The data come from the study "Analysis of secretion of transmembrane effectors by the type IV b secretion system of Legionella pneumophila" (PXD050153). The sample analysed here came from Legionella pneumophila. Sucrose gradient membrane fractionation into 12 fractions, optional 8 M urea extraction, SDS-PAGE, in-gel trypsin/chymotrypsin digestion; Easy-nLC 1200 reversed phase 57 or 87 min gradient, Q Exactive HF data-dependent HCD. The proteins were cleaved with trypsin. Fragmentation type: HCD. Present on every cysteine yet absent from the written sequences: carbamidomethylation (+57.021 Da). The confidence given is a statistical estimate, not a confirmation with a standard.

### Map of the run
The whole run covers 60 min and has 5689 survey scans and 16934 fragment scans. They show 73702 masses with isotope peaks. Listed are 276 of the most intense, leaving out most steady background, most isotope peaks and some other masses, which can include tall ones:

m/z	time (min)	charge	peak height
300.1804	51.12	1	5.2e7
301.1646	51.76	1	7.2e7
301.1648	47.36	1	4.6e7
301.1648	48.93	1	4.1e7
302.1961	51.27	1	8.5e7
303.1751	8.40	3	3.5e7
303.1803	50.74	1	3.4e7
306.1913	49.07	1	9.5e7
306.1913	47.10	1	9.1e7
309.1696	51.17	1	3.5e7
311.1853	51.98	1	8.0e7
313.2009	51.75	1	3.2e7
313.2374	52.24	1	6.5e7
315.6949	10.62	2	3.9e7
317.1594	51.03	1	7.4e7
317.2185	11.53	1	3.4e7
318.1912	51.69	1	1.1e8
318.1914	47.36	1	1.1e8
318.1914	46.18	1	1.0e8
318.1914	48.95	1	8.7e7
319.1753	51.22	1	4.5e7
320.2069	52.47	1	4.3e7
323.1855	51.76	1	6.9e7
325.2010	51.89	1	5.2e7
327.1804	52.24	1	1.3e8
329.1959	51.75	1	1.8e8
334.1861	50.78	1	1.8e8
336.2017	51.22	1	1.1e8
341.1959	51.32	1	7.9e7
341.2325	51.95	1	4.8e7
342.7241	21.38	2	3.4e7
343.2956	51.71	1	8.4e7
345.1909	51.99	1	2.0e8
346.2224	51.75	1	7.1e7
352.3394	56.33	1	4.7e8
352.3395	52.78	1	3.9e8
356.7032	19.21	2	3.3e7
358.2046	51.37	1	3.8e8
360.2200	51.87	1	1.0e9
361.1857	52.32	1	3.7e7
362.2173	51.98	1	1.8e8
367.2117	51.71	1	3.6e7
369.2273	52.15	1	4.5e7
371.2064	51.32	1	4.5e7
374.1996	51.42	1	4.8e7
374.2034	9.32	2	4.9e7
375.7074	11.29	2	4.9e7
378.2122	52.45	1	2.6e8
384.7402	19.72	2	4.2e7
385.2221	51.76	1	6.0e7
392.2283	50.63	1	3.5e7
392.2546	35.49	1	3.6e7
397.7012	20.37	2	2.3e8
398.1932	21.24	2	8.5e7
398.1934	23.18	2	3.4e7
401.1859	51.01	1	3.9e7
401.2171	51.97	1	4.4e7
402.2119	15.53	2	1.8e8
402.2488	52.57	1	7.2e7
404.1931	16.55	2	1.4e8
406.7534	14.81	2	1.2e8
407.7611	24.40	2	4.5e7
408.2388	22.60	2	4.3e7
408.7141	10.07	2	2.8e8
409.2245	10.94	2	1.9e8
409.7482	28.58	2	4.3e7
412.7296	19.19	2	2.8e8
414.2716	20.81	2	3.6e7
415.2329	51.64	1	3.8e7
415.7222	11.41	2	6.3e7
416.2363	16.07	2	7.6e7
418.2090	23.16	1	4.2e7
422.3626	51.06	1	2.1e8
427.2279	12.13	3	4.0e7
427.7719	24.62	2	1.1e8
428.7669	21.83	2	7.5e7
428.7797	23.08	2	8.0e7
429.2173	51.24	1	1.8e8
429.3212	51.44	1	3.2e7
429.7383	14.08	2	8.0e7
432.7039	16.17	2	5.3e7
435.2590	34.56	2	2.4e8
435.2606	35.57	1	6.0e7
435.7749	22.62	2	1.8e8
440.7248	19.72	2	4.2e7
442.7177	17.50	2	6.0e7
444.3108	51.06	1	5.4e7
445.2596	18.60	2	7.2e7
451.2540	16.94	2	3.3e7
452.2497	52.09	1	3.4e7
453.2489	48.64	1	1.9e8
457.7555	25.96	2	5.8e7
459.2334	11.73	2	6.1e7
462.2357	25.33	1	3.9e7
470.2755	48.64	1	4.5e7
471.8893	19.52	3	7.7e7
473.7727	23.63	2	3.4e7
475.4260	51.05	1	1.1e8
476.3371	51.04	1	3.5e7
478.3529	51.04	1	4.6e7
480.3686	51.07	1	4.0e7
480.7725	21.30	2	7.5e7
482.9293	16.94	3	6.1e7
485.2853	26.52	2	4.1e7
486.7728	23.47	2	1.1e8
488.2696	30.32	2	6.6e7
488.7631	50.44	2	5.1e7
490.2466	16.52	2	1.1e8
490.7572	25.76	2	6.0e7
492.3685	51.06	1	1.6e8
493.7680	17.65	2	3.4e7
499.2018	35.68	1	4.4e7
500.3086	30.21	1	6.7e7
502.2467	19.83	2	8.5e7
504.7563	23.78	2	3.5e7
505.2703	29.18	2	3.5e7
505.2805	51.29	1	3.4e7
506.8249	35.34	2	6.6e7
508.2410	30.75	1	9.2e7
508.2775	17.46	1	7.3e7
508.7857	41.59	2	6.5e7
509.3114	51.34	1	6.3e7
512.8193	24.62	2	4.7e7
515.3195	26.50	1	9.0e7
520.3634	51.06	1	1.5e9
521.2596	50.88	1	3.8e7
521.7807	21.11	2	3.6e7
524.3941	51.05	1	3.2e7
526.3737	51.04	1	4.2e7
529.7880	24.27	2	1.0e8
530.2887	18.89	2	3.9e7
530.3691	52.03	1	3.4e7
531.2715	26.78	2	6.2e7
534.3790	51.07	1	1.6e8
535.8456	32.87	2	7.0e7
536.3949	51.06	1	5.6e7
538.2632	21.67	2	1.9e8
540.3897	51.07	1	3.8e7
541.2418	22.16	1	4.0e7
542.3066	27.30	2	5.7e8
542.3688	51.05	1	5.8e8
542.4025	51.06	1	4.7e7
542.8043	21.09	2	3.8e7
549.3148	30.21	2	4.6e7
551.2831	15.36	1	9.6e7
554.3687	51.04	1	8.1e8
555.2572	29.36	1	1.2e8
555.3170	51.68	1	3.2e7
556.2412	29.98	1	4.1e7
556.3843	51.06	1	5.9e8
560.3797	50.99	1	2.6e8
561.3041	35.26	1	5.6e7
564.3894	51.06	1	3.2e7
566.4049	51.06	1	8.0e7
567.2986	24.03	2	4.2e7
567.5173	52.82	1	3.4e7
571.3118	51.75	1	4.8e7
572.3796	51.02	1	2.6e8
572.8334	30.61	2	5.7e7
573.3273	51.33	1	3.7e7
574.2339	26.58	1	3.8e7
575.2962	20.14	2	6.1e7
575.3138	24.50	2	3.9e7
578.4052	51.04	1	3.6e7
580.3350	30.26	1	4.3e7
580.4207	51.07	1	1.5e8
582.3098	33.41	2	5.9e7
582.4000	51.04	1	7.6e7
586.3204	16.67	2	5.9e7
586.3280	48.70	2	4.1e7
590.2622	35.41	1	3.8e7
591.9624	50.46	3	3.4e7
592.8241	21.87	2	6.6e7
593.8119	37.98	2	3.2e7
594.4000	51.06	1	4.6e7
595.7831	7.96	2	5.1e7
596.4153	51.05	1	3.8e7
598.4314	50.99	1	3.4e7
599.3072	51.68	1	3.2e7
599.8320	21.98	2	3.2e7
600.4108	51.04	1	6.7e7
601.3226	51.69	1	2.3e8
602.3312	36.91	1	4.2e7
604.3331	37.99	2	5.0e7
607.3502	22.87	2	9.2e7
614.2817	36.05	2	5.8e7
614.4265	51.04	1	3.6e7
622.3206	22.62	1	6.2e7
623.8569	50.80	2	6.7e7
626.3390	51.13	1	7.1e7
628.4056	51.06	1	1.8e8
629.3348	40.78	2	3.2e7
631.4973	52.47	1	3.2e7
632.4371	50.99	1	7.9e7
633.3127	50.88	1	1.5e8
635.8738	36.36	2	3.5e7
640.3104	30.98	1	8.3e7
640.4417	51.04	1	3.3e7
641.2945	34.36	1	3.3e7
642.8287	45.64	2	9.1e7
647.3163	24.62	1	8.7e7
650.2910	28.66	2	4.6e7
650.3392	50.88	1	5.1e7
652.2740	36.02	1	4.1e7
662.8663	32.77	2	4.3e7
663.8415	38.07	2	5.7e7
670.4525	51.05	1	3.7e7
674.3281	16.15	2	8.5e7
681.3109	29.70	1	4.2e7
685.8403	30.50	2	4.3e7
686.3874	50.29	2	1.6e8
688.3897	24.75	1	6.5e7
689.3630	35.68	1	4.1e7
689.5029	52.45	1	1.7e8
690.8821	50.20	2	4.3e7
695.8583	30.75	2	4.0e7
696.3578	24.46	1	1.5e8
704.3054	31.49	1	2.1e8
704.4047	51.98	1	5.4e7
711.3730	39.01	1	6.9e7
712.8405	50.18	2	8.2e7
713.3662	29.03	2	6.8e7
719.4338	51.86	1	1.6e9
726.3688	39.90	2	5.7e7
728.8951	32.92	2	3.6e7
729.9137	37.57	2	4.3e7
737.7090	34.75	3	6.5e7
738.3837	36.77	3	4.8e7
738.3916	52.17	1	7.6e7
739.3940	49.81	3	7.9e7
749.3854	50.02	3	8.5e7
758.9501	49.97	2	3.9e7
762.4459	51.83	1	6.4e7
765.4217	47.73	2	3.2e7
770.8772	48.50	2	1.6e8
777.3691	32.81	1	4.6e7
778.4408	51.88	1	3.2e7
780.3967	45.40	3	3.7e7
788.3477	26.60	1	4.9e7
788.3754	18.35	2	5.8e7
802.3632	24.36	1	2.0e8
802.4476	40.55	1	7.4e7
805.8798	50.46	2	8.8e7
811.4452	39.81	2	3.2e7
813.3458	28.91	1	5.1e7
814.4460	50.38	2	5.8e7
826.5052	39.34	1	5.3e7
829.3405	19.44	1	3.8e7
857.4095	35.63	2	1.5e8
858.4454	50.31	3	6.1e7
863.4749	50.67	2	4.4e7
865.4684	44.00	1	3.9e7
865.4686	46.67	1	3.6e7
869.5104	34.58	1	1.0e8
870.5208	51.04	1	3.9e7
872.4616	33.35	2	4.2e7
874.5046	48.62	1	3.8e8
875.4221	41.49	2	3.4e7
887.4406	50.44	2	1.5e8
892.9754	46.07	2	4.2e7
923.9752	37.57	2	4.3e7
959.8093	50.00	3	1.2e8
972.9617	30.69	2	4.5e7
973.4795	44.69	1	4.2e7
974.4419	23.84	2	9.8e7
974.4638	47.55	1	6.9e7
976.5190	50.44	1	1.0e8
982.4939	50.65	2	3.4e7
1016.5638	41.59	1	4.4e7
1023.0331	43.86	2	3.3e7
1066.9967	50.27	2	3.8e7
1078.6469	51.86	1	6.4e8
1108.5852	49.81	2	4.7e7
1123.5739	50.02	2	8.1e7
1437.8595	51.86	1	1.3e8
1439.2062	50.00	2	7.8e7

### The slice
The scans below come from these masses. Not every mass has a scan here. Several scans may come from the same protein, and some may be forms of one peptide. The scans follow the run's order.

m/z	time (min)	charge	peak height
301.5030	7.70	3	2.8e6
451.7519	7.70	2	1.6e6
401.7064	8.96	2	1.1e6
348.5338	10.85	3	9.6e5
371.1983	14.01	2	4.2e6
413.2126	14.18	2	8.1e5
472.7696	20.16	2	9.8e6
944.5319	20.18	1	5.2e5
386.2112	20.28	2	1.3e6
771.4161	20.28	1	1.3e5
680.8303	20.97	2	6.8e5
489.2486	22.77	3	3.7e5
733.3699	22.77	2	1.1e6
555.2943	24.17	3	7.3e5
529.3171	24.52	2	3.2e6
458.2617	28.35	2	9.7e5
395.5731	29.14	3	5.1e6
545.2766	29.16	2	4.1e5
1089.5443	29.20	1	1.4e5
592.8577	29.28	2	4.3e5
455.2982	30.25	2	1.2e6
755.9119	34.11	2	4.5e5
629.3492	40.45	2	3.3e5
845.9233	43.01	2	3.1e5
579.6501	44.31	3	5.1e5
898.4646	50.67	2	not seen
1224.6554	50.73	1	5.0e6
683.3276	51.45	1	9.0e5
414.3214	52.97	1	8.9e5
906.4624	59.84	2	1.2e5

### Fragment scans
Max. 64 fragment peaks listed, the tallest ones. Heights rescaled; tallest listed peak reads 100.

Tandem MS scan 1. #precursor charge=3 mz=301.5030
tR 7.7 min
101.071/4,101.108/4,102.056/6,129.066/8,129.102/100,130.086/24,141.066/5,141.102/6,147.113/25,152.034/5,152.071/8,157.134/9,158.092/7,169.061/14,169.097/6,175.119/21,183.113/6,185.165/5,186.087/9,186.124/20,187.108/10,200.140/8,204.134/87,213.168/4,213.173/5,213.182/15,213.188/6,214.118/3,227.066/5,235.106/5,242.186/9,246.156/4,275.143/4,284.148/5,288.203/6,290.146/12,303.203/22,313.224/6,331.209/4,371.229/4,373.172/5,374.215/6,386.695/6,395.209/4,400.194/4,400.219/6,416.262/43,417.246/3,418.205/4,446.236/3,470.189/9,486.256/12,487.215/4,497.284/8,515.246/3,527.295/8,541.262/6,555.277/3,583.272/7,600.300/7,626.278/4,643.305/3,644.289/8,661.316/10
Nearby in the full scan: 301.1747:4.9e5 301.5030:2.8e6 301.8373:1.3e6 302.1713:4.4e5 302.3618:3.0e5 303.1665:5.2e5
Annotated peaks: 147.113 [y1], 204.134 [y2], 303.203 [y3], 417.246 [y4], 661.316 [y6], 395.209 [y7++], 242.186 [b2], 371.229 [b3], 486.256 [b4], 600.300 [b5], 129.102 [y1-H2O], 130.086 [y1-NH3], 186.124 [y2-H2O], 187.108 [y2-NH3], 400.219 [y4-NH3], 515.246 [y5-NH3], 643.305 [y6-H2O], 644.289 [y6-NH3], 386.695 [y7-NH3++], 583.272 [b5-NH3], 373.172 [internal KED], 487.215 [internal KEDN], 101.108 [imm. K], 102.056 [imm. E]
Peptide: LKEDNVGK (confidence 99%)

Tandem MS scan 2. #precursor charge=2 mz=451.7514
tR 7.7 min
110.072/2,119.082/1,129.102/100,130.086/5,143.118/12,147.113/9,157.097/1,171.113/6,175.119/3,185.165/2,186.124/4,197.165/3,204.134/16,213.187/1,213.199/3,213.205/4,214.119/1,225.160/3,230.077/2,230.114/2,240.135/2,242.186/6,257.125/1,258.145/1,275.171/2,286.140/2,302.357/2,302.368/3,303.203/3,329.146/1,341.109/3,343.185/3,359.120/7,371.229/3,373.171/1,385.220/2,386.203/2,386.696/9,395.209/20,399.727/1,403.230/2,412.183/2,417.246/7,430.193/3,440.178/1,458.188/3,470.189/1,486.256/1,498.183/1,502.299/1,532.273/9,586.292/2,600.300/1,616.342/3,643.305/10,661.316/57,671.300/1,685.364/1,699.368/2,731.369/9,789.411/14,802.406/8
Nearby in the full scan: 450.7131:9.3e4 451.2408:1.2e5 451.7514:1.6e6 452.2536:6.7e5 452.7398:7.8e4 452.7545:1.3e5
Same neutral mass as scan 1, in a different charge state and at about the same time. Shared peaks include scan 1's b4, b5, y1, y2, y3, y4, y6 and y7++.
Annotated peaks: 147.113 [y1], 204.134 [y2], 303.203 [y3], 417.246 [y4], 532.273 [y5], 661.316 [y6], 789.411 [y7], 395.209 [y7++], 242.186 [b2], 371.229 [b3], 486.256 [b4], 600.300 [b5], 699.368 [b6], 129.102 [y1-H2O], 130.086 [y1-NH3], 186.124 [y2-H2O], 643.305 [y6-H2O], 386.203 [y7-H2O++], 386.696 [y7-NH3++], 225.160 [b2-NH3], 157.097 [internal VG], 214.119 [internal NV], 230.077 [internal DN], 240.135 [internal KE-H2O], 258.145 [internal KE], 329.146 [internal DNV], 341.109 [internal EDN-H2O], 359.120 [internal EDN], 373.171 [internal KED], 458.188 [internal EDNV]
Peptide: LKEDNVGK (confidence 99%)

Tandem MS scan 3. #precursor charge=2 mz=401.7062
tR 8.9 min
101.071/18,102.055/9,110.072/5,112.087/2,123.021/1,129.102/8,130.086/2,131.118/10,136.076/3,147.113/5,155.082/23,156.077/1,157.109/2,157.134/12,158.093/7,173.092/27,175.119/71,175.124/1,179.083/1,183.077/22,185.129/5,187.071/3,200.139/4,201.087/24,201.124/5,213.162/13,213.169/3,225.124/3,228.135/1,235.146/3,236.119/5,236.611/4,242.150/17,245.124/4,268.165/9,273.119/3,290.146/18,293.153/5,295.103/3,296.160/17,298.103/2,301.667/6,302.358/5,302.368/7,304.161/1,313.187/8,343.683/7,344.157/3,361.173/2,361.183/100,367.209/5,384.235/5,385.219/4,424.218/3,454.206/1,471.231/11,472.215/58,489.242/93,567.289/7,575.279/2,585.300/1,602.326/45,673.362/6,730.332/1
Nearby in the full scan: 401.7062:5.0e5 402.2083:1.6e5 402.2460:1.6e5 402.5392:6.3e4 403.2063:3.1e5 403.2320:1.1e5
Annotated peaks: 175.119 [y1], 290.146 [y2], 361.183 [y3], 489.242 [y4], 245.124 [y4++], 602.326 [y5], 301.667 [y5++], 673.362 [y6], 201.087 [b2], 157.109 [y1-H2O], 158.093 [y1-NH3], 273.119 [y2-NH3], 344.157 [y3-NH3], 471.231 [y4-H2O], 472.215 [y4-NH3], 236.119 [y4-H2O++], 236.611 [y4-NH3++], 585.300 [y5-NH3], 293.153 [y5-NH3++], 183.077 [b2-H2O], 296.160 [b3-H2O], 424.218 [b4-H2O], 102.055 [a1], 173.092 [a2], 157.134 [internal AL-CO], 185.129 [internal AL], 187.071 [internal AD], 242.150 [internal LQ], 313.187 [internal ALQ], 101.071 [imm. Q], 112.087 [imm. R-NH3]
Peptide: EALQADR (confidence 99%)

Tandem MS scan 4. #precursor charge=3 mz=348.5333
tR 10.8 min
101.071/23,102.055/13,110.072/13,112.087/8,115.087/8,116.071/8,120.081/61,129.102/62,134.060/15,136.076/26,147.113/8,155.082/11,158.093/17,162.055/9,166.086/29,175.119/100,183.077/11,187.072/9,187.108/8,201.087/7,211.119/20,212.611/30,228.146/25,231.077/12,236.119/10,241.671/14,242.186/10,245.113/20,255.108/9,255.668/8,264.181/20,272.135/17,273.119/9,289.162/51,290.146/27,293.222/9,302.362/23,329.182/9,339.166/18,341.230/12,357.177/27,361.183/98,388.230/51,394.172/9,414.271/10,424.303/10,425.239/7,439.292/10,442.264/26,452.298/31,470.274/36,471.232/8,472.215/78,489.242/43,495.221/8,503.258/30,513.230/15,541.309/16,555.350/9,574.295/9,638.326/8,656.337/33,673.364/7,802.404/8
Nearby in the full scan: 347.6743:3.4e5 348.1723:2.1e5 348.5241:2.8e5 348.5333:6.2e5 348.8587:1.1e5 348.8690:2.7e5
Relative to scan 3, the neutral mass is about 241.18 Da heavier. Recurring here: that scan's y1, y2, y3, y4 and y6. Shifted by that mass: that scan's b2 to 442.264 (b4 here).
Annotated peaks: 175.119 [y1], 290.146 [y2], 361.183 [y3], 489.242 [y4], 673.364 [y6], 802.404 [y7], 242.186 [b2], 442.264 [b4], 555.350 [b5], 158.093 [y1-NH3], 272.135 [y2-H2O], 273.119 [y2-NH3], 471.232 [y4-H2O], 472.215 [y4-NH3], 236.119 [y4-H2O++], 656.337 [y6-NH3], 425.239 [b4-NH3], 414.271 [a4], 329.182 [internal KEA], 101.071 [imm. Q], 102.055 [imm. E], 112.087 [imm. R-NH3]
Peptide: LKEALQADR (confidence 98%)

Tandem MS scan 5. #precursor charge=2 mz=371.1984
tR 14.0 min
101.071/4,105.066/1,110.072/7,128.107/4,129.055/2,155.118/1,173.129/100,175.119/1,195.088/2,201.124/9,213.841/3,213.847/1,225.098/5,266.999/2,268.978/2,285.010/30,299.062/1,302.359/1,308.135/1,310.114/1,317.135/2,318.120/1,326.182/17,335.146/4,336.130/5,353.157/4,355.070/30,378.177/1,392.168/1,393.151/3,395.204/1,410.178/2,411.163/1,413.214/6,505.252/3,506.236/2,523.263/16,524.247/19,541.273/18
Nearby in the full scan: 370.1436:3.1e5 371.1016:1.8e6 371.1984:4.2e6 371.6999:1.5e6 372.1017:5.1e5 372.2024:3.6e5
Annotated peaks: 326.182 [y3], 413.214 [y4], 541.273 [y5], 201.124 [b2], 395.204 [y4-H2O], 523.263 [y5-H2O], 524.247 [y5-NH3], 173.129 [a2], 195.088 [internal HG], 225.098 [internal SH], 335.146 [internal QSH-H2O], 353.157 [internal QSH], 410.178 [internal QSHG], 101.071 [imm. Q], 110.072 [imm. H]
Peptide: SIQSHGL (confidence 90%)

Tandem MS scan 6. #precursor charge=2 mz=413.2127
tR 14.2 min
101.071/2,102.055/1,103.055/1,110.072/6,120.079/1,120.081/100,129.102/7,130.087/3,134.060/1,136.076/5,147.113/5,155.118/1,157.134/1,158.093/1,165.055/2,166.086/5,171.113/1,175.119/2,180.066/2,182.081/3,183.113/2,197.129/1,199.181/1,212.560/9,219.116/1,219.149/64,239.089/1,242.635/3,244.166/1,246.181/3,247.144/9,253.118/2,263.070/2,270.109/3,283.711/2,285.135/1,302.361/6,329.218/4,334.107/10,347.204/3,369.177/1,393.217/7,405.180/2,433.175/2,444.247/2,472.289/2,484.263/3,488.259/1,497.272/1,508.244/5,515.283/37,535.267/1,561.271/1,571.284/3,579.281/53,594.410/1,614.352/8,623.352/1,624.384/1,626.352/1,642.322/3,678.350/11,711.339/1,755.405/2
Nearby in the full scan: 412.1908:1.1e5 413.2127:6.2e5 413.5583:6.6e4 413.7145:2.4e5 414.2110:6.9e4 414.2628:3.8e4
Annotated peaks: 147.113 [y1], 246.181 [y2], 393.217 [y3], 508.244 [y4], 579.281 [y5], 678.350 [y6], 247.144 [b2], 129.102 [y1-H2O], 130.087 [y1-NH3], 329.218 [y3-CH4SO], 444.247 [y4-CH4SO], 515.283 [y5-CH4SO], 561.271 [y5-H2O], 614.352 [y6-CH4SO], 219.149 [a2], 171.113 [internal VA], 263.070 [internal DM(ox)], 334.107 [internal ADM(ox)], 433.175 [internal VADM(ox)], 120.081 [imm. F]
Peptide: FVADM(ox)VK (confidence 99%)

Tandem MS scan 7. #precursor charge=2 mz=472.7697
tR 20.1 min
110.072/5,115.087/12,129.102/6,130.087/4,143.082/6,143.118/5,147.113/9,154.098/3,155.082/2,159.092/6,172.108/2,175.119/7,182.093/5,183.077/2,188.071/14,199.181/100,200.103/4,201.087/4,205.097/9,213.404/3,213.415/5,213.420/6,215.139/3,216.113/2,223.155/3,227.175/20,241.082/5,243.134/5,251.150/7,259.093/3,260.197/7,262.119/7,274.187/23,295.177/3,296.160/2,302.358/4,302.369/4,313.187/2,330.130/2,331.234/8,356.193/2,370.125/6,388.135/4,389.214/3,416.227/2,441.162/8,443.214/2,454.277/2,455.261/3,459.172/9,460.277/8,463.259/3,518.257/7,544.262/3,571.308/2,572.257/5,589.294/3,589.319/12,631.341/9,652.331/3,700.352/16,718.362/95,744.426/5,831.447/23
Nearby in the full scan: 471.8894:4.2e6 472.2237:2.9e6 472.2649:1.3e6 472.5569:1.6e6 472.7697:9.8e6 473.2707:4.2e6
Annotated peaks: 147.113 [y1], 260.197 [y2], 331.234 [y3], 460.277 [y4], 589.319 [y5], 718.362 [y6], 831.447 [y7], 416.227 [y7++], 227.175 [b2], 129.102 [y1-H2O], 130.087 [y1-NH3], 571.308 [y5-H2O], 700.352 [y6-H2O], 199.181 [a2], 183.077 [internal EA-H2O], 201.087 [internal EA], 215.139 [internal IE-CO], 241.082 [internal EE-H2O], 243.134 [internal IE], 259.093 [internal EE], 330.130 [internal EEA], 370.125 [internal EEE-H2O], 388.135 [internal EEE], 443.214 [internal EEAL], 459.172 [internal EEEA]
Peptide: LIEEEALK (confidence 99%)

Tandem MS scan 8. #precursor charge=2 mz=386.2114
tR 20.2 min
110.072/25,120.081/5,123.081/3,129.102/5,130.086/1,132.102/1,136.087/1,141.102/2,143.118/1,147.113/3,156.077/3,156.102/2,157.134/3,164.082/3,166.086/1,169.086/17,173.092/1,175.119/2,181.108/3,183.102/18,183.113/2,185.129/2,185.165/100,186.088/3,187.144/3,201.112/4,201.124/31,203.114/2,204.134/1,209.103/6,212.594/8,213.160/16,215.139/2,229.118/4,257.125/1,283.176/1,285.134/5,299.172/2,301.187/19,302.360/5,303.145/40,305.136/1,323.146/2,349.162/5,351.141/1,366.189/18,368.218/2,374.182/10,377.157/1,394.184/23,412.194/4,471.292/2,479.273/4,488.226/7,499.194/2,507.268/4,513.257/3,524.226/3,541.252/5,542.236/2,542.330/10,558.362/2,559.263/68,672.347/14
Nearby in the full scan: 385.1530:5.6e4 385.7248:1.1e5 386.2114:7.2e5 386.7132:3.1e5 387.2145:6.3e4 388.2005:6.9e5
Annotated peaks: 166.086 [y1], 303.145 [y2], 374.182 [y3], 488.226 [y4], 559.263 [y5], 672.347 [y6], 213.160 [b2], 285.134 [y2-H2O], 542.236 [y5-NH3], 185.165 [a2], 157.134 [internal IA-CO], 181.108 [internal AH-CO], 185.129 [internal IA], 186.088 [internal AN], 209.103 [internal AH], 257.125 [internal ANA], 299.172 [internal IAN], 323.146 [internal NAH], 394.184 [internal ANAH], 110.072 [imm. H], 120.081 [imm. F]
Peptide: VIANAHF (confidence 99%)

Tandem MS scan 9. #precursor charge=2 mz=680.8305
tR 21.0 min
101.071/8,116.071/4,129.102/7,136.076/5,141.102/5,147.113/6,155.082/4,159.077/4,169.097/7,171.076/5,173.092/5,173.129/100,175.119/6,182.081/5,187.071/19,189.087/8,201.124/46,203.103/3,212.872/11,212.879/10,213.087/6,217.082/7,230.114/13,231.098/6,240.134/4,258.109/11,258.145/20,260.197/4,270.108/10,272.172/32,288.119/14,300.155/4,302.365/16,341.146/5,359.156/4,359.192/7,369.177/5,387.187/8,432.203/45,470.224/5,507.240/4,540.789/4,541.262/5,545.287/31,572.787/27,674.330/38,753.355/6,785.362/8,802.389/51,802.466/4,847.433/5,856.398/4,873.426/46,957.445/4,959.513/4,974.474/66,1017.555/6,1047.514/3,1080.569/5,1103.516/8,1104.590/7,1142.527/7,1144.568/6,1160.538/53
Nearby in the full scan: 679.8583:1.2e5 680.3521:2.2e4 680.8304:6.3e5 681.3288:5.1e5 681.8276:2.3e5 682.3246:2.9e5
Annotated peaks: 175.119 [y1], 272.172 [y2], 432.203 [y3], 545.287 [y4], 674.330 [y5], 802.389 [y6], 873.426 [y7], 974.474 [y8], 1103.516 [y9], 1160.538 [y10], 201.124 [b2], 258.145 [b3], 387.187 [b4], 785.362 [y6-NH3], 856.398 [y7-NH3], 957.445 [y8-NH3], 1142.527 [y10-H2O], 240.134 [b3-H2O], 369.177 [b4-H2O], 470.224 [b5-H2O], 541.262 [b6-H2O], 173.129 [a2], 359.192 [a4], 155.082 [internal TA-H2O], 159.077 [internal GE-CO], 173.092 [internal TA], 187.071 [internal GE], 203.103 [internal ET-CO], 213.087 [internal ET-H2O], 230.114 [internal QE-CO], 231.098 [internal ET], 258.109 [internal QE], 270.108 [internal GET-H2O], 288.119 [internal GET], 300.155 [internal LGE], 359.156 [internal GETA], 101.071 [imm. Q]
Peptide: SLGETAQEICPR (confidence 99%)

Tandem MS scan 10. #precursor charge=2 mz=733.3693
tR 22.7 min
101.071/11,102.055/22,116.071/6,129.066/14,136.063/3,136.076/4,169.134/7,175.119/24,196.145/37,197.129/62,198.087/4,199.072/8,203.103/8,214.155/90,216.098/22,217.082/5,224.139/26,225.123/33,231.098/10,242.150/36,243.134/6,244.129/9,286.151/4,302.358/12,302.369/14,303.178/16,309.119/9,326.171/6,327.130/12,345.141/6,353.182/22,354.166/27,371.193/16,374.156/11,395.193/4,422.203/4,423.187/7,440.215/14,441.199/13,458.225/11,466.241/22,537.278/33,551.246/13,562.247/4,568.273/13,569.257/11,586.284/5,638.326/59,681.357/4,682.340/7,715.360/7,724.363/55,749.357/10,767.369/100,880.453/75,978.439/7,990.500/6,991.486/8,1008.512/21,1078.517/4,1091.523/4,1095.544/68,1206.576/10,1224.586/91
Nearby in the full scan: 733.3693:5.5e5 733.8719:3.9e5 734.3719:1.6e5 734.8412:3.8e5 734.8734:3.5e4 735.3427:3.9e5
Annotated peaks: 175.119 [y1], 303.178 [y2], 466.241 [y3], 537.278 [y4], 638.326 [y5], 767.369 [y6], 880.453 [y7], 1008.512 [y8], 1095.544 [y9], 1224.586 [y10], 242.150 [b2], 371.193 [b3], 458.225 [b4], 586.284 [b5], 286.151 [y2-NH3], 749.357 [y6-H2O], 990.500 [y8-H2O], 991.486 [y8-NH3], 1078.517 [y9-NH3], 1206.576 [y10-H2O], 224.139 [b2-H2O], 225.123 [b2-NH3], 353.182 [b3-H2O], 354.166 [b3-NH3], 440.215 [b4-H2O], 441.199 [b4-NH3], 568.273 [b5-H2O], 569.257 [b5-NH3], 681.357 [b6-H2O], 682.340 [b6-NH3], 101.071 [a1], 214.155 [a2], 724.363 [precursor-H2O++], 198.087 [internal SQ-H2O], 199.072 [internal ES-H2O], 203.103 [internal ET-CO], 216.098 [internal SQ], 217.082 [internal ES], 231.098 [internal ET], 243.134 [internal IE], 327.130 [internal ESQ-H2O], 345.141 [internal ESQ], 102.055 [imm. E], 136.076 [imm. Y]
Peptide: QIESQIETAYQR (confidence 99%)

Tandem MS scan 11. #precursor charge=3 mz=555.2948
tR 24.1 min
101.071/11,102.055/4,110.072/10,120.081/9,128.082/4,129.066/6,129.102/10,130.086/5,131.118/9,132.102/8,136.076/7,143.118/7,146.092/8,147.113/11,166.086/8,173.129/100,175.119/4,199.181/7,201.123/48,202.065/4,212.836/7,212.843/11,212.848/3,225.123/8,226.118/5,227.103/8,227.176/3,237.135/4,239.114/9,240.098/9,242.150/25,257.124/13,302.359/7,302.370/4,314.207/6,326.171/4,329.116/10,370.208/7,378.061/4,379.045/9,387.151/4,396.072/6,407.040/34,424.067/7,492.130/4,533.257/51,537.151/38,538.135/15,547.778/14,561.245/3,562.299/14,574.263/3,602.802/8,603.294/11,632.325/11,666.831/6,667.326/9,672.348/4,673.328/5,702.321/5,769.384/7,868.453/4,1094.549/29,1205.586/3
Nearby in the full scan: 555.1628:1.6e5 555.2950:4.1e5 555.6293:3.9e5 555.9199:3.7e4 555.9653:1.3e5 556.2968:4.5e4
Annotated peaks: 147.113 [y1], 533.257 [y5], 632.325 [y6], 769.384 [y7], 868.453 [y8], 1094.549 [y10], 547.778 [y10++], 201.123 [b2], 314.207 [b3], 129.102 [y1-H2O], 130.086 [y1-NH3], 166.086 [y3-H2O++], 1205.586 [y11-NH3], 602.802 [y11-H2O++], 603.294 [y11-NH3++], 666.831 [y12-H2O++], 667.326 [y12-NH3++], 173.129 [a2], 199.181 [internal LI-CO], 226.118 [internal QP], 227.103 [internal PE], 227.176 [internal LI], 237.135 [internal VH], 242.150 [internal IQ], 257.124 [internal QQ], 326.171 [internal PEV], 370.208 [internal IQQ], 387.151 [internal PSSD], 562.299 [internal PEVHV], 101.071 [imm. Q], 102.055 [imm. E], 110.072 [imm. H]
Peptide: SLIQQPEVHVPSSDK (confidence 99%)

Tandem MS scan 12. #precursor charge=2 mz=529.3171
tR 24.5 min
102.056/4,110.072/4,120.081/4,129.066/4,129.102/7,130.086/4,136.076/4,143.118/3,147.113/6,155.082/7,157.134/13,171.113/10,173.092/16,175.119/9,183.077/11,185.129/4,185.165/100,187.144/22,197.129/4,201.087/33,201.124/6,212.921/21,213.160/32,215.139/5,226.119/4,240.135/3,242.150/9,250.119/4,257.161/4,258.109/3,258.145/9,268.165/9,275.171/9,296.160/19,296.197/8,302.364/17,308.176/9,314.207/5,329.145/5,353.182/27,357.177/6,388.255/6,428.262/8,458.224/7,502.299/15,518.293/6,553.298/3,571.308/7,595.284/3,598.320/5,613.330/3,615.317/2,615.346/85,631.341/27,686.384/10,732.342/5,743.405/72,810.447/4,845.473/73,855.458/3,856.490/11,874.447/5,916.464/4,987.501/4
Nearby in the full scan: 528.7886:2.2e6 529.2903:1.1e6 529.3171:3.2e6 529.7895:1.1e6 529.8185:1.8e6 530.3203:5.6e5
Annotated peaks: 147.113 [y1], 275.171 [y2], 388.255 [y3], 502.299 [y4], 631.341 [y5], 845.473 [y7], 213.160 [b2], 314.207 [b3], 129.102 [y1-H2O], 130.086 [y1-NH3], 257.161 [y2-H2O], 258.145 [y2-NH3], 613.330 [y5-H2O], 296.197 [b3-H2O], 185.165 [a2], 357.177 [internal IEN], 458.224 [internal TIEN], 102.056 [imm. E]
Peptide: LVTIENIQK (confidence 99%)

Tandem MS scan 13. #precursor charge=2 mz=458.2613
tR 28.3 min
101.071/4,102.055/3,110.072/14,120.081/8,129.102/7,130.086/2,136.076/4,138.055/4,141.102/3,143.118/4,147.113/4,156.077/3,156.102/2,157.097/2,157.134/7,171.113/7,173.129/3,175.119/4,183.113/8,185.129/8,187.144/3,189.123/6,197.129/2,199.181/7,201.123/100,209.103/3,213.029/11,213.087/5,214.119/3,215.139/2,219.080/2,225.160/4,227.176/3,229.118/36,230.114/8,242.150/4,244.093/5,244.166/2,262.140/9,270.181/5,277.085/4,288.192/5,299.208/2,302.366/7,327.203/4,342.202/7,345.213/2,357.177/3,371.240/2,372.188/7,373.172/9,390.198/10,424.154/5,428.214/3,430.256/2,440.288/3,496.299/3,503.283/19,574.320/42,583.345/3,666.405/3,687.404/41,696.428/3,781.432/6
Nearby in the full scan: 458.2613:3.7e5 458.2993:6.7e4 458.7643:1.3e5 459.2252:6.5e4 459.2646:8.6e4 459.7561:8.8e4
Annotated peaks: 147.113 [y1], 262.140 [y2], 390.198 [y3], 503.283 [y4], 574.320 [y5], 687.404 [y6], 229.118 [b2], 342.202 [b3], 129.102 [y1-H2O], 130.086 [y1-NH3], 372.188 [y3-H2O], 373.172 [y3-NH3], 201.123 [a2], 157.134 [internal LA-CO], 185.129 [internal LA], 199.181 [internal LL-CO], 227.176 [internal LL], 242.150 [internal LQ], 244.093 [internal QD], 357.177 [internal LQD], 428.214 [internal ALQD], 101.071 [imm. Q]
Peptide: DLLALQDK (confidence 99%)

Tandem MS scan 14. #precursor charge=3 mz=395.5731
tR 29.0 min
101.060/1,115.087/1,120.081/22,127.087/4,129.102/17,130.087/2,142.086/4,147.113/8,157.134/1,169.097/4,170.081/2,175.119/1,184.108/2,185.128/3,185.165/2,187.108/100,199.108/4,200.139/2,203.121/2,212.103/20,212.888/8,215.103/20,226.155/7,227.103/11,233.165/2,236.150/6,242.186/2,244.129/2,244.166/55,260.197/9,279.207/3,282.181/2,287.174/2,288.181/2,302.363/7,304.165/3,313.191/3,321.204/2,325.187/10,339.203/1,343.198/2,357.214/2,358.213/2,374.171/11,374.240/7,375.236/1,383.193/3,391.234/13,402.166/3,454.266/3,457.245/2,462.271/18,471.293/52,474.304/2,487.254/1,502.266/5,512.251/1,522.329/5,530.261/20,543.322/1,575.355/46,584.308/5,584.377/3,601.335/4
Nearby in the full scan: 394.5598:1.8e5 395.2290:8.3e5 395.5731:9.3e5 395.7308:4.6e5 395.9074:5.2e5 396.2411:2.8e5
Annotated peaks: 147.113 [y1], 260.197 [y2], 374.240 [y3], 471.293 [y4], 236.150 [y4++], 584.377 [y5], 543.322 [y9++], 454.266 [b4], 601.335 [b5], 129.102 [y1-H2O], 130.087 [y1-NH3], 242.186 [y2-H2O], 357.214 [y3-NH3], 584.308 [b5-NH3], 325.187 [internal LPN], 358.213 [internal FLP], 374.171 [internal PEF], 487.254 [internal PEFL], 502.266 [internal KPEF], 120.081 [imm. F]
Peptide: VKPEFLPNLK (confidence 99%)

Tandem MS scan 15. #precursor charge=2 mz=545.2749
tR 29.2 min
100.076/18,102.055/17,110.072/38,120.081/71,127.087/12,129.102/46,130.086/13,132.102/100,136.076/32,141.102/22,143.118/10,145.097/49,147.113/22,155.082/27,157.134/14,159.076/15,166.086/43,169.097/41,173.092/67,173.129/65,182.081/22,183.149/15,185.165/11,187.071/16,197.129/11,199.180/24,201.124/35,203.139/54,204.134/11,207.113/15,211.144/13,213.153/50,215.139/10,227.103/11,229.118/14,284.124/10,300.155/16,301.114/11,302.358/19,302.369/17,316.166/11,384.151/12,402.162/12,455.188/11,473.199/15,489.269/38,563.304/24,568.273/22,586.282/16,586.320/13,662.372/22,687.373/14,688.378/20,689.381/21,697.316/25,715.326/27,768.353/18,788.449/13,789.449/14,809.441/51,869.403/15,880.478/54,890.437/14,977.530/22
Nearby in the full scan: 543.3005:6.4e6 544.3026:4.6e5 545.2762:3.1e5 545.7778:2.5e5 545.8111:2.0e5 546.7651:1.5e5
Annotated peaks: 132.102 [y1], 203.139 [y2], 173.092 [b2], 473.199 [b6], 586.282 [b7], 715.326 [b8], 155.082 [b2-H2O], 455.188 [b6-H2O], 568.273 [b7-H2O], 697.316 [b8-H2O], 768.353 [b9-H2O], 869.403 [b10-H2O], 145.097 [a2], 300.155 [internal ADI], 301.114 [internal GGAD], 102.055 [imm. E]
Peptide: ATGGADIEATAL (confidence 98%)

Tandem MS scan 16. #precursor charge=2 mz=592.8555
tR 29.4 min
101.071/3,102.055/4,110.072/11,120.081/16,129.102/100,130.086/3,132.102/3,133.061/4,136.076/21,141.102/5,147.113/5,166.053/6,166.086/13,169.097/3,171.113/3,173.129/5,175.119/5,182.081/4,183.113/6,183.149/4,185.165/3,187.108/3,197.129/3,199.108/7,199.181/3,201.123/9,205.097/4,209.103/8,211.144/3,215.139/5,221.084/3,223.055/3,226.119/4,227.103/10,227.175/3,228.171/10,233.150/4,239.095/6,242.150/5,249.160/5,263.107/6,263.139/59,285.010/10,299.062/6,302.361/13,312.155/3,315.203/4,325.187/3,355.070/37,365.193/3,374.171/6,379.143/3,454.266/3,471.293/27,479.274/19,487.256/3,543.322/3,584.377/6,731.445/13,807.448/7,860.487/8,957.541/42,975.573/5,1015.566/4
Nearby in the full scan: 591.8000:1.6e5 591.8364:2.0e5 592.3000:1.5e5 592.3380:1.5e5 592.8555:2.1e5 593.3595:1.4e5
Same neutral mass as scan 14, at another charge and at about the same time. Recurring here: scan 14's b4, y1, y4, y5 and y9++.
Annotated peaks: 147.113 [y1], 471.293 [y4], 584.377 [y5], 731.445 [y6], 860.487 [y7], 957.541 [y8], 479.274 [y8++], 543.322 [y9++], 228.171 [b2], 454.266 [b4], 129.102 [y1-H2O], 130.086 [y1-NH3], 211.144 [b2-NH3], 325.187 [internal LPN], 374.171 [internal PEF], 487.256 [internal PEFL], 102.055 [imm. E], 120.081 [imm. F]
Peptide: VKPEFLPNLK (confidence 99%)

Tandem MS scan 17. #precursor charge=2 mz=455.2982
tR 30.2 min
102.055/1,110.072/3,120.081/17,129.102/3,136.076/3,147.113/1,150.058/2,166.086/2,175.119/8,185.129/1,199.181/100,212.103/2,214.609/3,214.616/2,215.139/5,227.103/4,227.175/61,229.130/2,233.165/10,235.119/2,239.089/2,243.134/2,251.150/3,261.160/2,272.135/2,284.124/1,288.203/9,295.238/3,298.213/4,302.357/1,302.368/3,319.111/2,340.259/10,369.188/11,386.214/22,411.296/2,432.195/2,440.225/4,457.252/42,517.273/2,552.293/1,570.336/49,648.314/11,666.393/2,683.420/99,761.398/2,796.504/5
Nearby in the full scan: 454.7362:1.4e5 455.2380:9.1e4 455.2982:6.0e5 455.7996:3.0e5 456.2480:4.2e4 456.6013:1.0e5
Annotated peaks: 175.119 [y1], 386.214 [y3], 457.252 [y4], 229.130 [y4++], 570.336 [y5], 683.420 [y6], 796.504 [y7], 227.175 [b2], 340.259 [b3], 272.135 [y2-NH3], 369.188 [y3-NH3], 440.225 [y4-NH3], 666.393 [y6-NH3], 199.181 [a2], 185.129 [internal LA], 212.103 [internal PN], 298.213 [internal LLA], 411.296 [internal ILLA]
Peptide: LILLAPNR (confidence 99%)

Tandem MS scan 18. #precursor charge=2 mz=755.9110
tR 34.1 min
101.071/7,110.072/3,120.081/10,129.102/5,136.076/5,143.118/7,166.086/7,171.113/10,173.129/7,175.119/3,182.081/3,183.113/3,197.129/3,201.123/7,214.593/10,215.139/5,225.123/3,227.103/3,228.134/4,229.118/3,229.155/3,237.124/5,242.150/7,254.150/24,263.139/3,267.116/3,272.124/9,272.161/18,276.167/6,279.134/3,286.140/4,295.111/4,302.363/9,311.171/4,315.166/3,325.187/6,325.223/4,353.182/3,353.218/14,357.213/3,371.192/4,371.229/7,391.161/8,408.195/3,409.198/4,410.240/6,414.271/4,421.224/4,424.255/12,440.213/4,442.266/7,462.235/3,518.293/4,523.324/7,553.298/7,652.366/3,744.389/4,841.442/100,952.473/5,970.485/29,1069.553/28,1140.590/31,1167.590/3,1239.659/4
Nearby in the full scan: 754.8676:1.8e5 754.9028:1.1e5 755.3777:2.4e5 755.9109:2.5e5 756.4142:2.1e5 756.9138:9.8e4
Annotated peaks: 175.119 [y1], 276.167 [y2], 518.293 [y4], 744.389 [y6], 841.442 [y7], 421.224 [y7++], 970.485 [y8], 1069.553 [y9], 1140.590 [y10], 1239.659 [y11], 171.113 [b2], 272.161 [b3], 371.229 [b4], 442.266 [b5], 952.473 [y8-H2O], 254.150 [b3-H2O], 353.218 [b4-H2O], 424.255 [b5-H2O], 523.324 [b6-H2O], 652.366 [b7-H2O], 143.118 [a2], 414.271 [a5], 173.129 [internal TV-CO], 183.113 [internal TV-H2O], 197.129 [internal LT-H2O], 201.123 [internal TV], 215.139 [internal LT], 227.103 [internal EP], 229.118 [internal VE]
Peptide: GLTVAVEPPELETR (confidence 99%)

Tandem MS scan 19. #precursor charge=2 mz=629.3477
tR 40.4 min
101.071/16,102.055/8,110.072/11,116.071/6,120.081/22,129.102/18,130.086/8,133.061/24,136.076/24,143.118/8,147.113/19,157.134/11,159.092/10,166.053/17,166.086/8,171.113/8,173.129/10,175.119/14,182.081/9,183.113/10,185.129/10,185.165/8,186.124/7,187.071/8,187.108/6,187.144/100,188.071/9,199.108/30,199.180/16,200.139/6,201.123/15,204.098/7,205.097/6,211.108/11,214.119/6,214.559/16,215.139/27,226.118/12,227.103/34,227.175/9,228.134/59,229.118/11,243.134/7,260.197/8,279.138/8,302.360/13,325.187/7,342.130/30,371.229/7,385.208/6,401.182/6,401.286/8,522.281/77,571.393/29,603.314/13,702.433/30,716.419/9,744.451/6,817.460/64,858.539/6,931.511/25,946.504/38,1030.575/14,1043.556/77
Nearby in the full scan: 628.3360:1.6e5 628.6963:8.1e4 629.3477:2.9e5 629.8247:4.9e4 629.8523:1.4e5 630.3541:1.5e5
Annotated peaks: 175.119 [y1], 401.286 [y3], 571.393 [y5], 702.433 [y6], 817.460 [y7], 946.504 [y8], 1043.556 [y9], 522.281 [y9++], 215.139 [b2], 187.144 [a2], 342.130 [internal PED], 102.055 [imm. E]
Peptide: TLPEDMGLIIR (confidence 99%)

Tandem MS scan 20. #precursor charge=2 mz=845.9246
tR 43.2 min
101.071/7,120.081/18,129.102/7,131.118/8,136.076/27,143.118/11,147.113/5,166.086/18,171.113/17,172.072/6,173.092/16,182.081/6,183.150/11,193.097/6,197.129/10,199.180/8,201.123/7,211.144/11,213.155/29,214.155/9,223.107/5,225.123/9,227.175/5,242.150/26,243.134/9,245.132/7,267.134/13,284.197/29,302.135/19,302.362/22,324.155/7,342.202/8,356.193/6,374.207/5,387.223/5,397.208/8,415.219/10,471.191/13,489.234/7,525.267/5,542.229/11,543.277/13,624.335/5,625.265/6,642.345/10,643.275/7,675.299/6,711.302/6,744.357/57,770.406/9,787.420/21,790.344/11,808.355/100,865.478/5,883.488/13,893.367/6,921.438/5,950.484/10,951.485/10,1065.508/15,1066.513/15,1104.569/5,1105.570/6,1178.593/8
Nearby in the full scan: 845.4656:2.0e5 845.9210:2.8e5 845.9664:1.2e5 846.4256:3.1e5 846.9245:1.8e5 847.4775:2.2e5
Annotated peaks: 166.086 [y1], 267.134 [y2], 711.302 [y6], 808.355 [y7], 921.438 [y8], 173.092 [b2], 302.135 [b3], 415.219 [b4], 543.277 [b5], 642.345 [b6], 770.406 [b7], 883.488 [b8], 744.357 [y7-CH4SO], 790.344 [y7-H2O], 397.208 [b4-H2O], 525.267 [b5-H2O], 624.335 [b6-H2O], 865.478 [b8-H2O], 387.223 [a4], 324.155 [internal PPE], 356.193 [internal QVQ], 471.191 [internal PPEM(ox)], 542.229 [internal PPEM(ox)A], 643.275 [internal PPEM(ox)AT], 101.071 [imm. Q], 120.081 [imm. F]
Peptide: TAEIQVQLPPEM(ox)ATF (confidence 99%)

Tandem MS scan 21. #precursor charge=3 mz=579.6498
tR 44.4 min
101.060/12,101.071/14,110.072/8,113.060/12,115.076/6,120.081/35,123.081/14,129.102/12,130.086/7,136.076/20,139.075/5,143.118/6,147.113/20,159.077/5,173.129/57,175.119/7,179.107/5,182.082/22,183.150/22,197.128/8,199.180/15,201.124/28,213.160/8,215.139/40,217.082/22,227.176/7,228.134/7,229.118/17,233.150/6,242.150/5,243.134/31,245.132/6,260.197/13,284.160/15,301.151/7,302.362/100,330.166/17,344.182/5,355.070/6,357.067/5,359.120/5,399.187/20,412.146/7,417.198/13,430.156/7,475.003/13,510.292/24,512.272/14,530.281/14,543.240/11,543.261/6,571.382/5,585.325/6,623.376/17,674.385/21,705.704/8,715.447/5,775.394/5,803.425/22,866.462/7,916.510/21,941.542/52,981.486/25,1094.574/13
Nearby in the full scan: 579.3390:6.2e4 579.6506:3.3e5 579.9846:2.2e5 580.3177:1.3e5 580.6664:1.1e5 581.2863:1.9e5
Annotated peaks: 147.113 [y1], 260.197 [y2], 510.292 [y4], 623.376 [y5], 866.462 [y7], 981.486 [y8], 1094.574 [y9], 201.124 [b2], 417.198 [b4], 530.281 [b5], 129.102 [y1-H2O], 130.086 [y1-NH3], 399.187 [b4-H2O], 512.272 [b5-H2O], 173.129 [a2], 330.166 [internal ISE], 359.120 [internal DDQ], 101.071 [imm. Q], 136.076 [imm. Y]
Peptide: SISEIIIDDQISYIK (confidence 99%)

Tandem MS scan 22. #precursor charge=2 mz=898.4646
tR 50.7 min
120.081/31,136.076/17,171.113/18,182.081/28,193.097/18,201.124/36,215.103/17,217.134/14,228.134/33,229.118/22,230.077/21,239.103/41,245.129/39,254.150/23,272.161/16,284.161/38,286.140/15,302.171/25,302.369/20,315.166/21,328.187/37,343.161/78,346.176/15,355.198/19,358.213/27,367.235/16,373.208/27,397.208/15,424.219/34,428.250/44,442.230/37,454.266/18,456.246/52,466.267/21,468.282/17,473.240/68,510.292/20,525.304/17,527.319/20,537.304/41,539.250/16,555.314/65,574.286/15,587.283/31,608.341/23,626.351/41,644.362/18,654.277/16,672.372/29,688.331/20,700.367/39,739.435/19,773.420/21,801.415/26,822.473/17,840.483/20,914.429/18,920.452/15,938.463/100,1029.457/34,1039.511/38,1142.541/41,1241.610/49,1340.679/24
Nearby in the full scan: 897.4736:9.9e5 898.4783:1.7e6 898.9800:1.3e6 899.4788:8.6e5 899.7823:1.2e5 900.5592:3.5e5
Annotated peaks: 539.250 [y5], 654.277 [y6], 914.429 [y8], 1029.457 [y9], 1142.541 [y10], 1241.610 [y11], 1340.679 [y12], 229.118 [b2], 286.140 [b3], 343.161 [b4], 456.246 [b5], 555.314 [b6], 537.304 [b6-H2O], 201.124 [a2], 315.166 [a4], 428.250 [a5], 527.319 [a6], 228.134 [internal LGG], 328.187 [internal VID], 120.081 [imm. F]
Peptide: DLGGLVVIDFIDMSSSK (confidence 99%)

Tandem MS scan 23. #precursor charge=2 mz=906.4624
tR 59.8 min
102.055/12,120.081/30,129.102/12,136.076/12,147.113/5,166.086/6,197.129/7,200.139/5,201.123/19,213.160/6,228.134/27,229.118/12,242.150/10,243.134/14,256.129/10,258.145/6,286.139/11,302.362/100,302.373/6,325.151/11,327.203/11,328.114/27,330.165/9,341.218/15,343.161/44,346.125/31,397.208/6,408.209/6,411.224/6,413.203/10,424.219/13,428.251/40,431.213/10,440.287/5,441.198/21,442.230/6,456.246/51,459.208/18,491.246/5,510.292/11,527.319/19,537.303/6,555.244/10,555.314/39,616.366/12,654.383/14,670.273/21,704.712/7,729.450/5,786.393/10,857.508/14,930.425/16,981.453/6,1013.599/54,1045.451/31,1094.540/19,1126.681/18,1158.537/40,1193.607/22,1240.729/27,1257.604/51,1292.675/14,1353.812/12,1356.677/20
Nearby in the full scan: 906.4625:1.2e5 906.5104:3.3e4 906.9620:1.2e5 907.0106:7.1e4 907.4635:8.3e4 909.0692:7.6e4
Against scan 22, this peptide measures about 16.00 Da heavier. Recurring here: scan 22's b2, b3, b4, b5 and b6. Moved by the same mass: scan 22's y5 to 555.244, y6 to 670.273, y8 to 930.425, y9 to 1045.451, y10 to 1158.537.
Annotated peaks: 147.113 [y1], 408.209 [y4], 555.244 [y5], 670.273 [y6], 930.425 [y8], 1045.451 [y9], 1158.537 [y10], 1257.604 [y11], 1356.677 [y12], 229.118 [b2], 286.139 [b3], 343.161 [b4], 456.246 [b5], 555.314 [b6], 654.383 [b7], 129.102 [y1-H2O], 491.246 [y5-CH4SO], 981.453 [y9-CH4SO], 1094.540 [y10-CH4SO], 1193.607 [y11-CH4SO], 1292.675 [y12-CH4SO], 325.151 [b4-H2O], 537.303 [b6-H2O], 201.123 [a2], 258.145 [a3], 428.251 [a5], 527.319 [a6], 228.134 [internal LGG], 327.203 [internal GGLV], 341.218 [internal LGGL], 120.081 [imm. F]
Peptide: DLGGLVVIDFIDM(ox)SSSK (confidence 99%)
Likely interfering peptide: ESEIINLGVQLNLIEK/2 at m/z 906.51, with 346.125 [b3], 459.208 [b4], 616.366 [y5], 729.450 [y6], 857.508 [y7], 1013.599 [y9], 1126.681 [y10], 1240.729 [y11], 1353.812 [y12]

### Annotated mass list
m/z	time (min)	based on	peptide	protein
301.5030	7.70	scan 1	LKEDNVGK	Ribonuclease G (A0AAN5PEY8)
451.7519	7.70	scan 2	LKEDNVGK	Ribonuclease G (A0AAN5PEY8)
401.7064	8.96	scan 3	EALQADR	Ribonuclease G (A0AAN5PEY8)
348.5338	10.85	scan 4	LKEALQADR	Ribonuclease G (A0AAN5PEY8)
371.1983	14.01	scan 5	SIQSHGL	Ribonuclease G (A0AAN5PEY8)
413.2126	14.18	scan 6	FVADM(ox)VK	dnaA
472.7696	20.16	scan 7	LIEEEALK	Ribonuclease G (A0AAN5PEY8)
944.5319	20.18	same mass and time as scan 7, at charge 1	LIEEEALK	Ribonuclease G (A0AAN5PEY8)
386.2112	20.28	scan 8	VIANAHF	dnaA
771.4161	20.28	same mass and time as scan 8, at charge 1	VIANAHF	dnaA
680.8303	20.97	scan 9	SLGETAQEICPR	Ribonuclease G (A0AAN5PEY8)
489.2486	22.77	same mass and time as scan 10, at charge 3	QIESQIETAYQR	Ribonuclease G (A0AAN5PEY8)
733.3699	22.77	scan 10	QIESQIETAYQR	Ribonuclease G (A0AAN5PEY8)
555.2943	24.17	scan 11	SLIQQPEVHVPSSDK	Ribonuclease G (A0AAN5PEY8)
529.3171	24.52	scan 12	LVTIENIQK	dnaA
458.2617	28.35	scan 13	DLLALQDK	dnaA
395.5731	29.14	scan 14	VKPEFLPNLK	Ribonuclease G (A0AAN5PEY8)
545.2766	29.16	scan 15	ATGGADIEATAL	Ribonuclease G (A0AAN5PEY8)
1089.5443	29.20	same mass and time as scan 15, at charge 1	ATGGADIEATAL	Ribonuclease G (A0AAN5PEY8)
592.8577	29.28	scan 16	VKPEFLPNLK	Ribonuclease G (A0AAN5PEY8)
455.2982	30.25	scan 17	LILLAPNR	dnaA
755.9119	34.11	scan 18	GLTVAVEPPELETR	dnaA
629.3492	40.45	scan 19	TLPEDMGLIIR	Ribonuclease G (A0AAN5PEY8)
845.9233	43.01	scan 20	TAEIQVQLPPEM(ox)ATF	Ribonuclease G (A0AAN5PEY8)
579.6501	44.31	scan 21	SISEIIIDDQISYIK	Ribonuclease G (A0AAN5PEY8)
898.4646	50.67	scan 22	DLGGLVVIDFIDMSSSK	Ribonuclease G (A0AAN5PEY8)
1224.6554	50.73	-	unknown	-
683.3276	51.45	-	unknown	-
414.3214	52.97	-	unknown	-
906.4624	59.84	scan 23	DLGGLVVIDFIDM(ox)SSSK	Ribonuclease G (A0AAN5PEY8)

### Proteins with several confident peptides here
- Scans 1, 2, 3, 4, 5, 7, 9, 10, 11, 14, 15, 16, 19, 20, 21, 22 and 23: 14 peptides of Ribonuclease G (JBJ86_05475, A0AAN5PEY8). These scans cover residues 165-175, 231-245, 253-262, 275-286, 314-325, 343-359, 368-376, 400-411, 420-426, 431-438, 441-455, 493-500 and 507-521 of its 667 residues.
- Scans 6, 8, 12, 13, 17 and 18: 6 peptides of Chromosomal replication initiator protein DnaA (dnaA, Q5ZZK8). These scans cover residues 38-45, 191-197, 274-287, 328-334 and 350-366 of its 452 residues.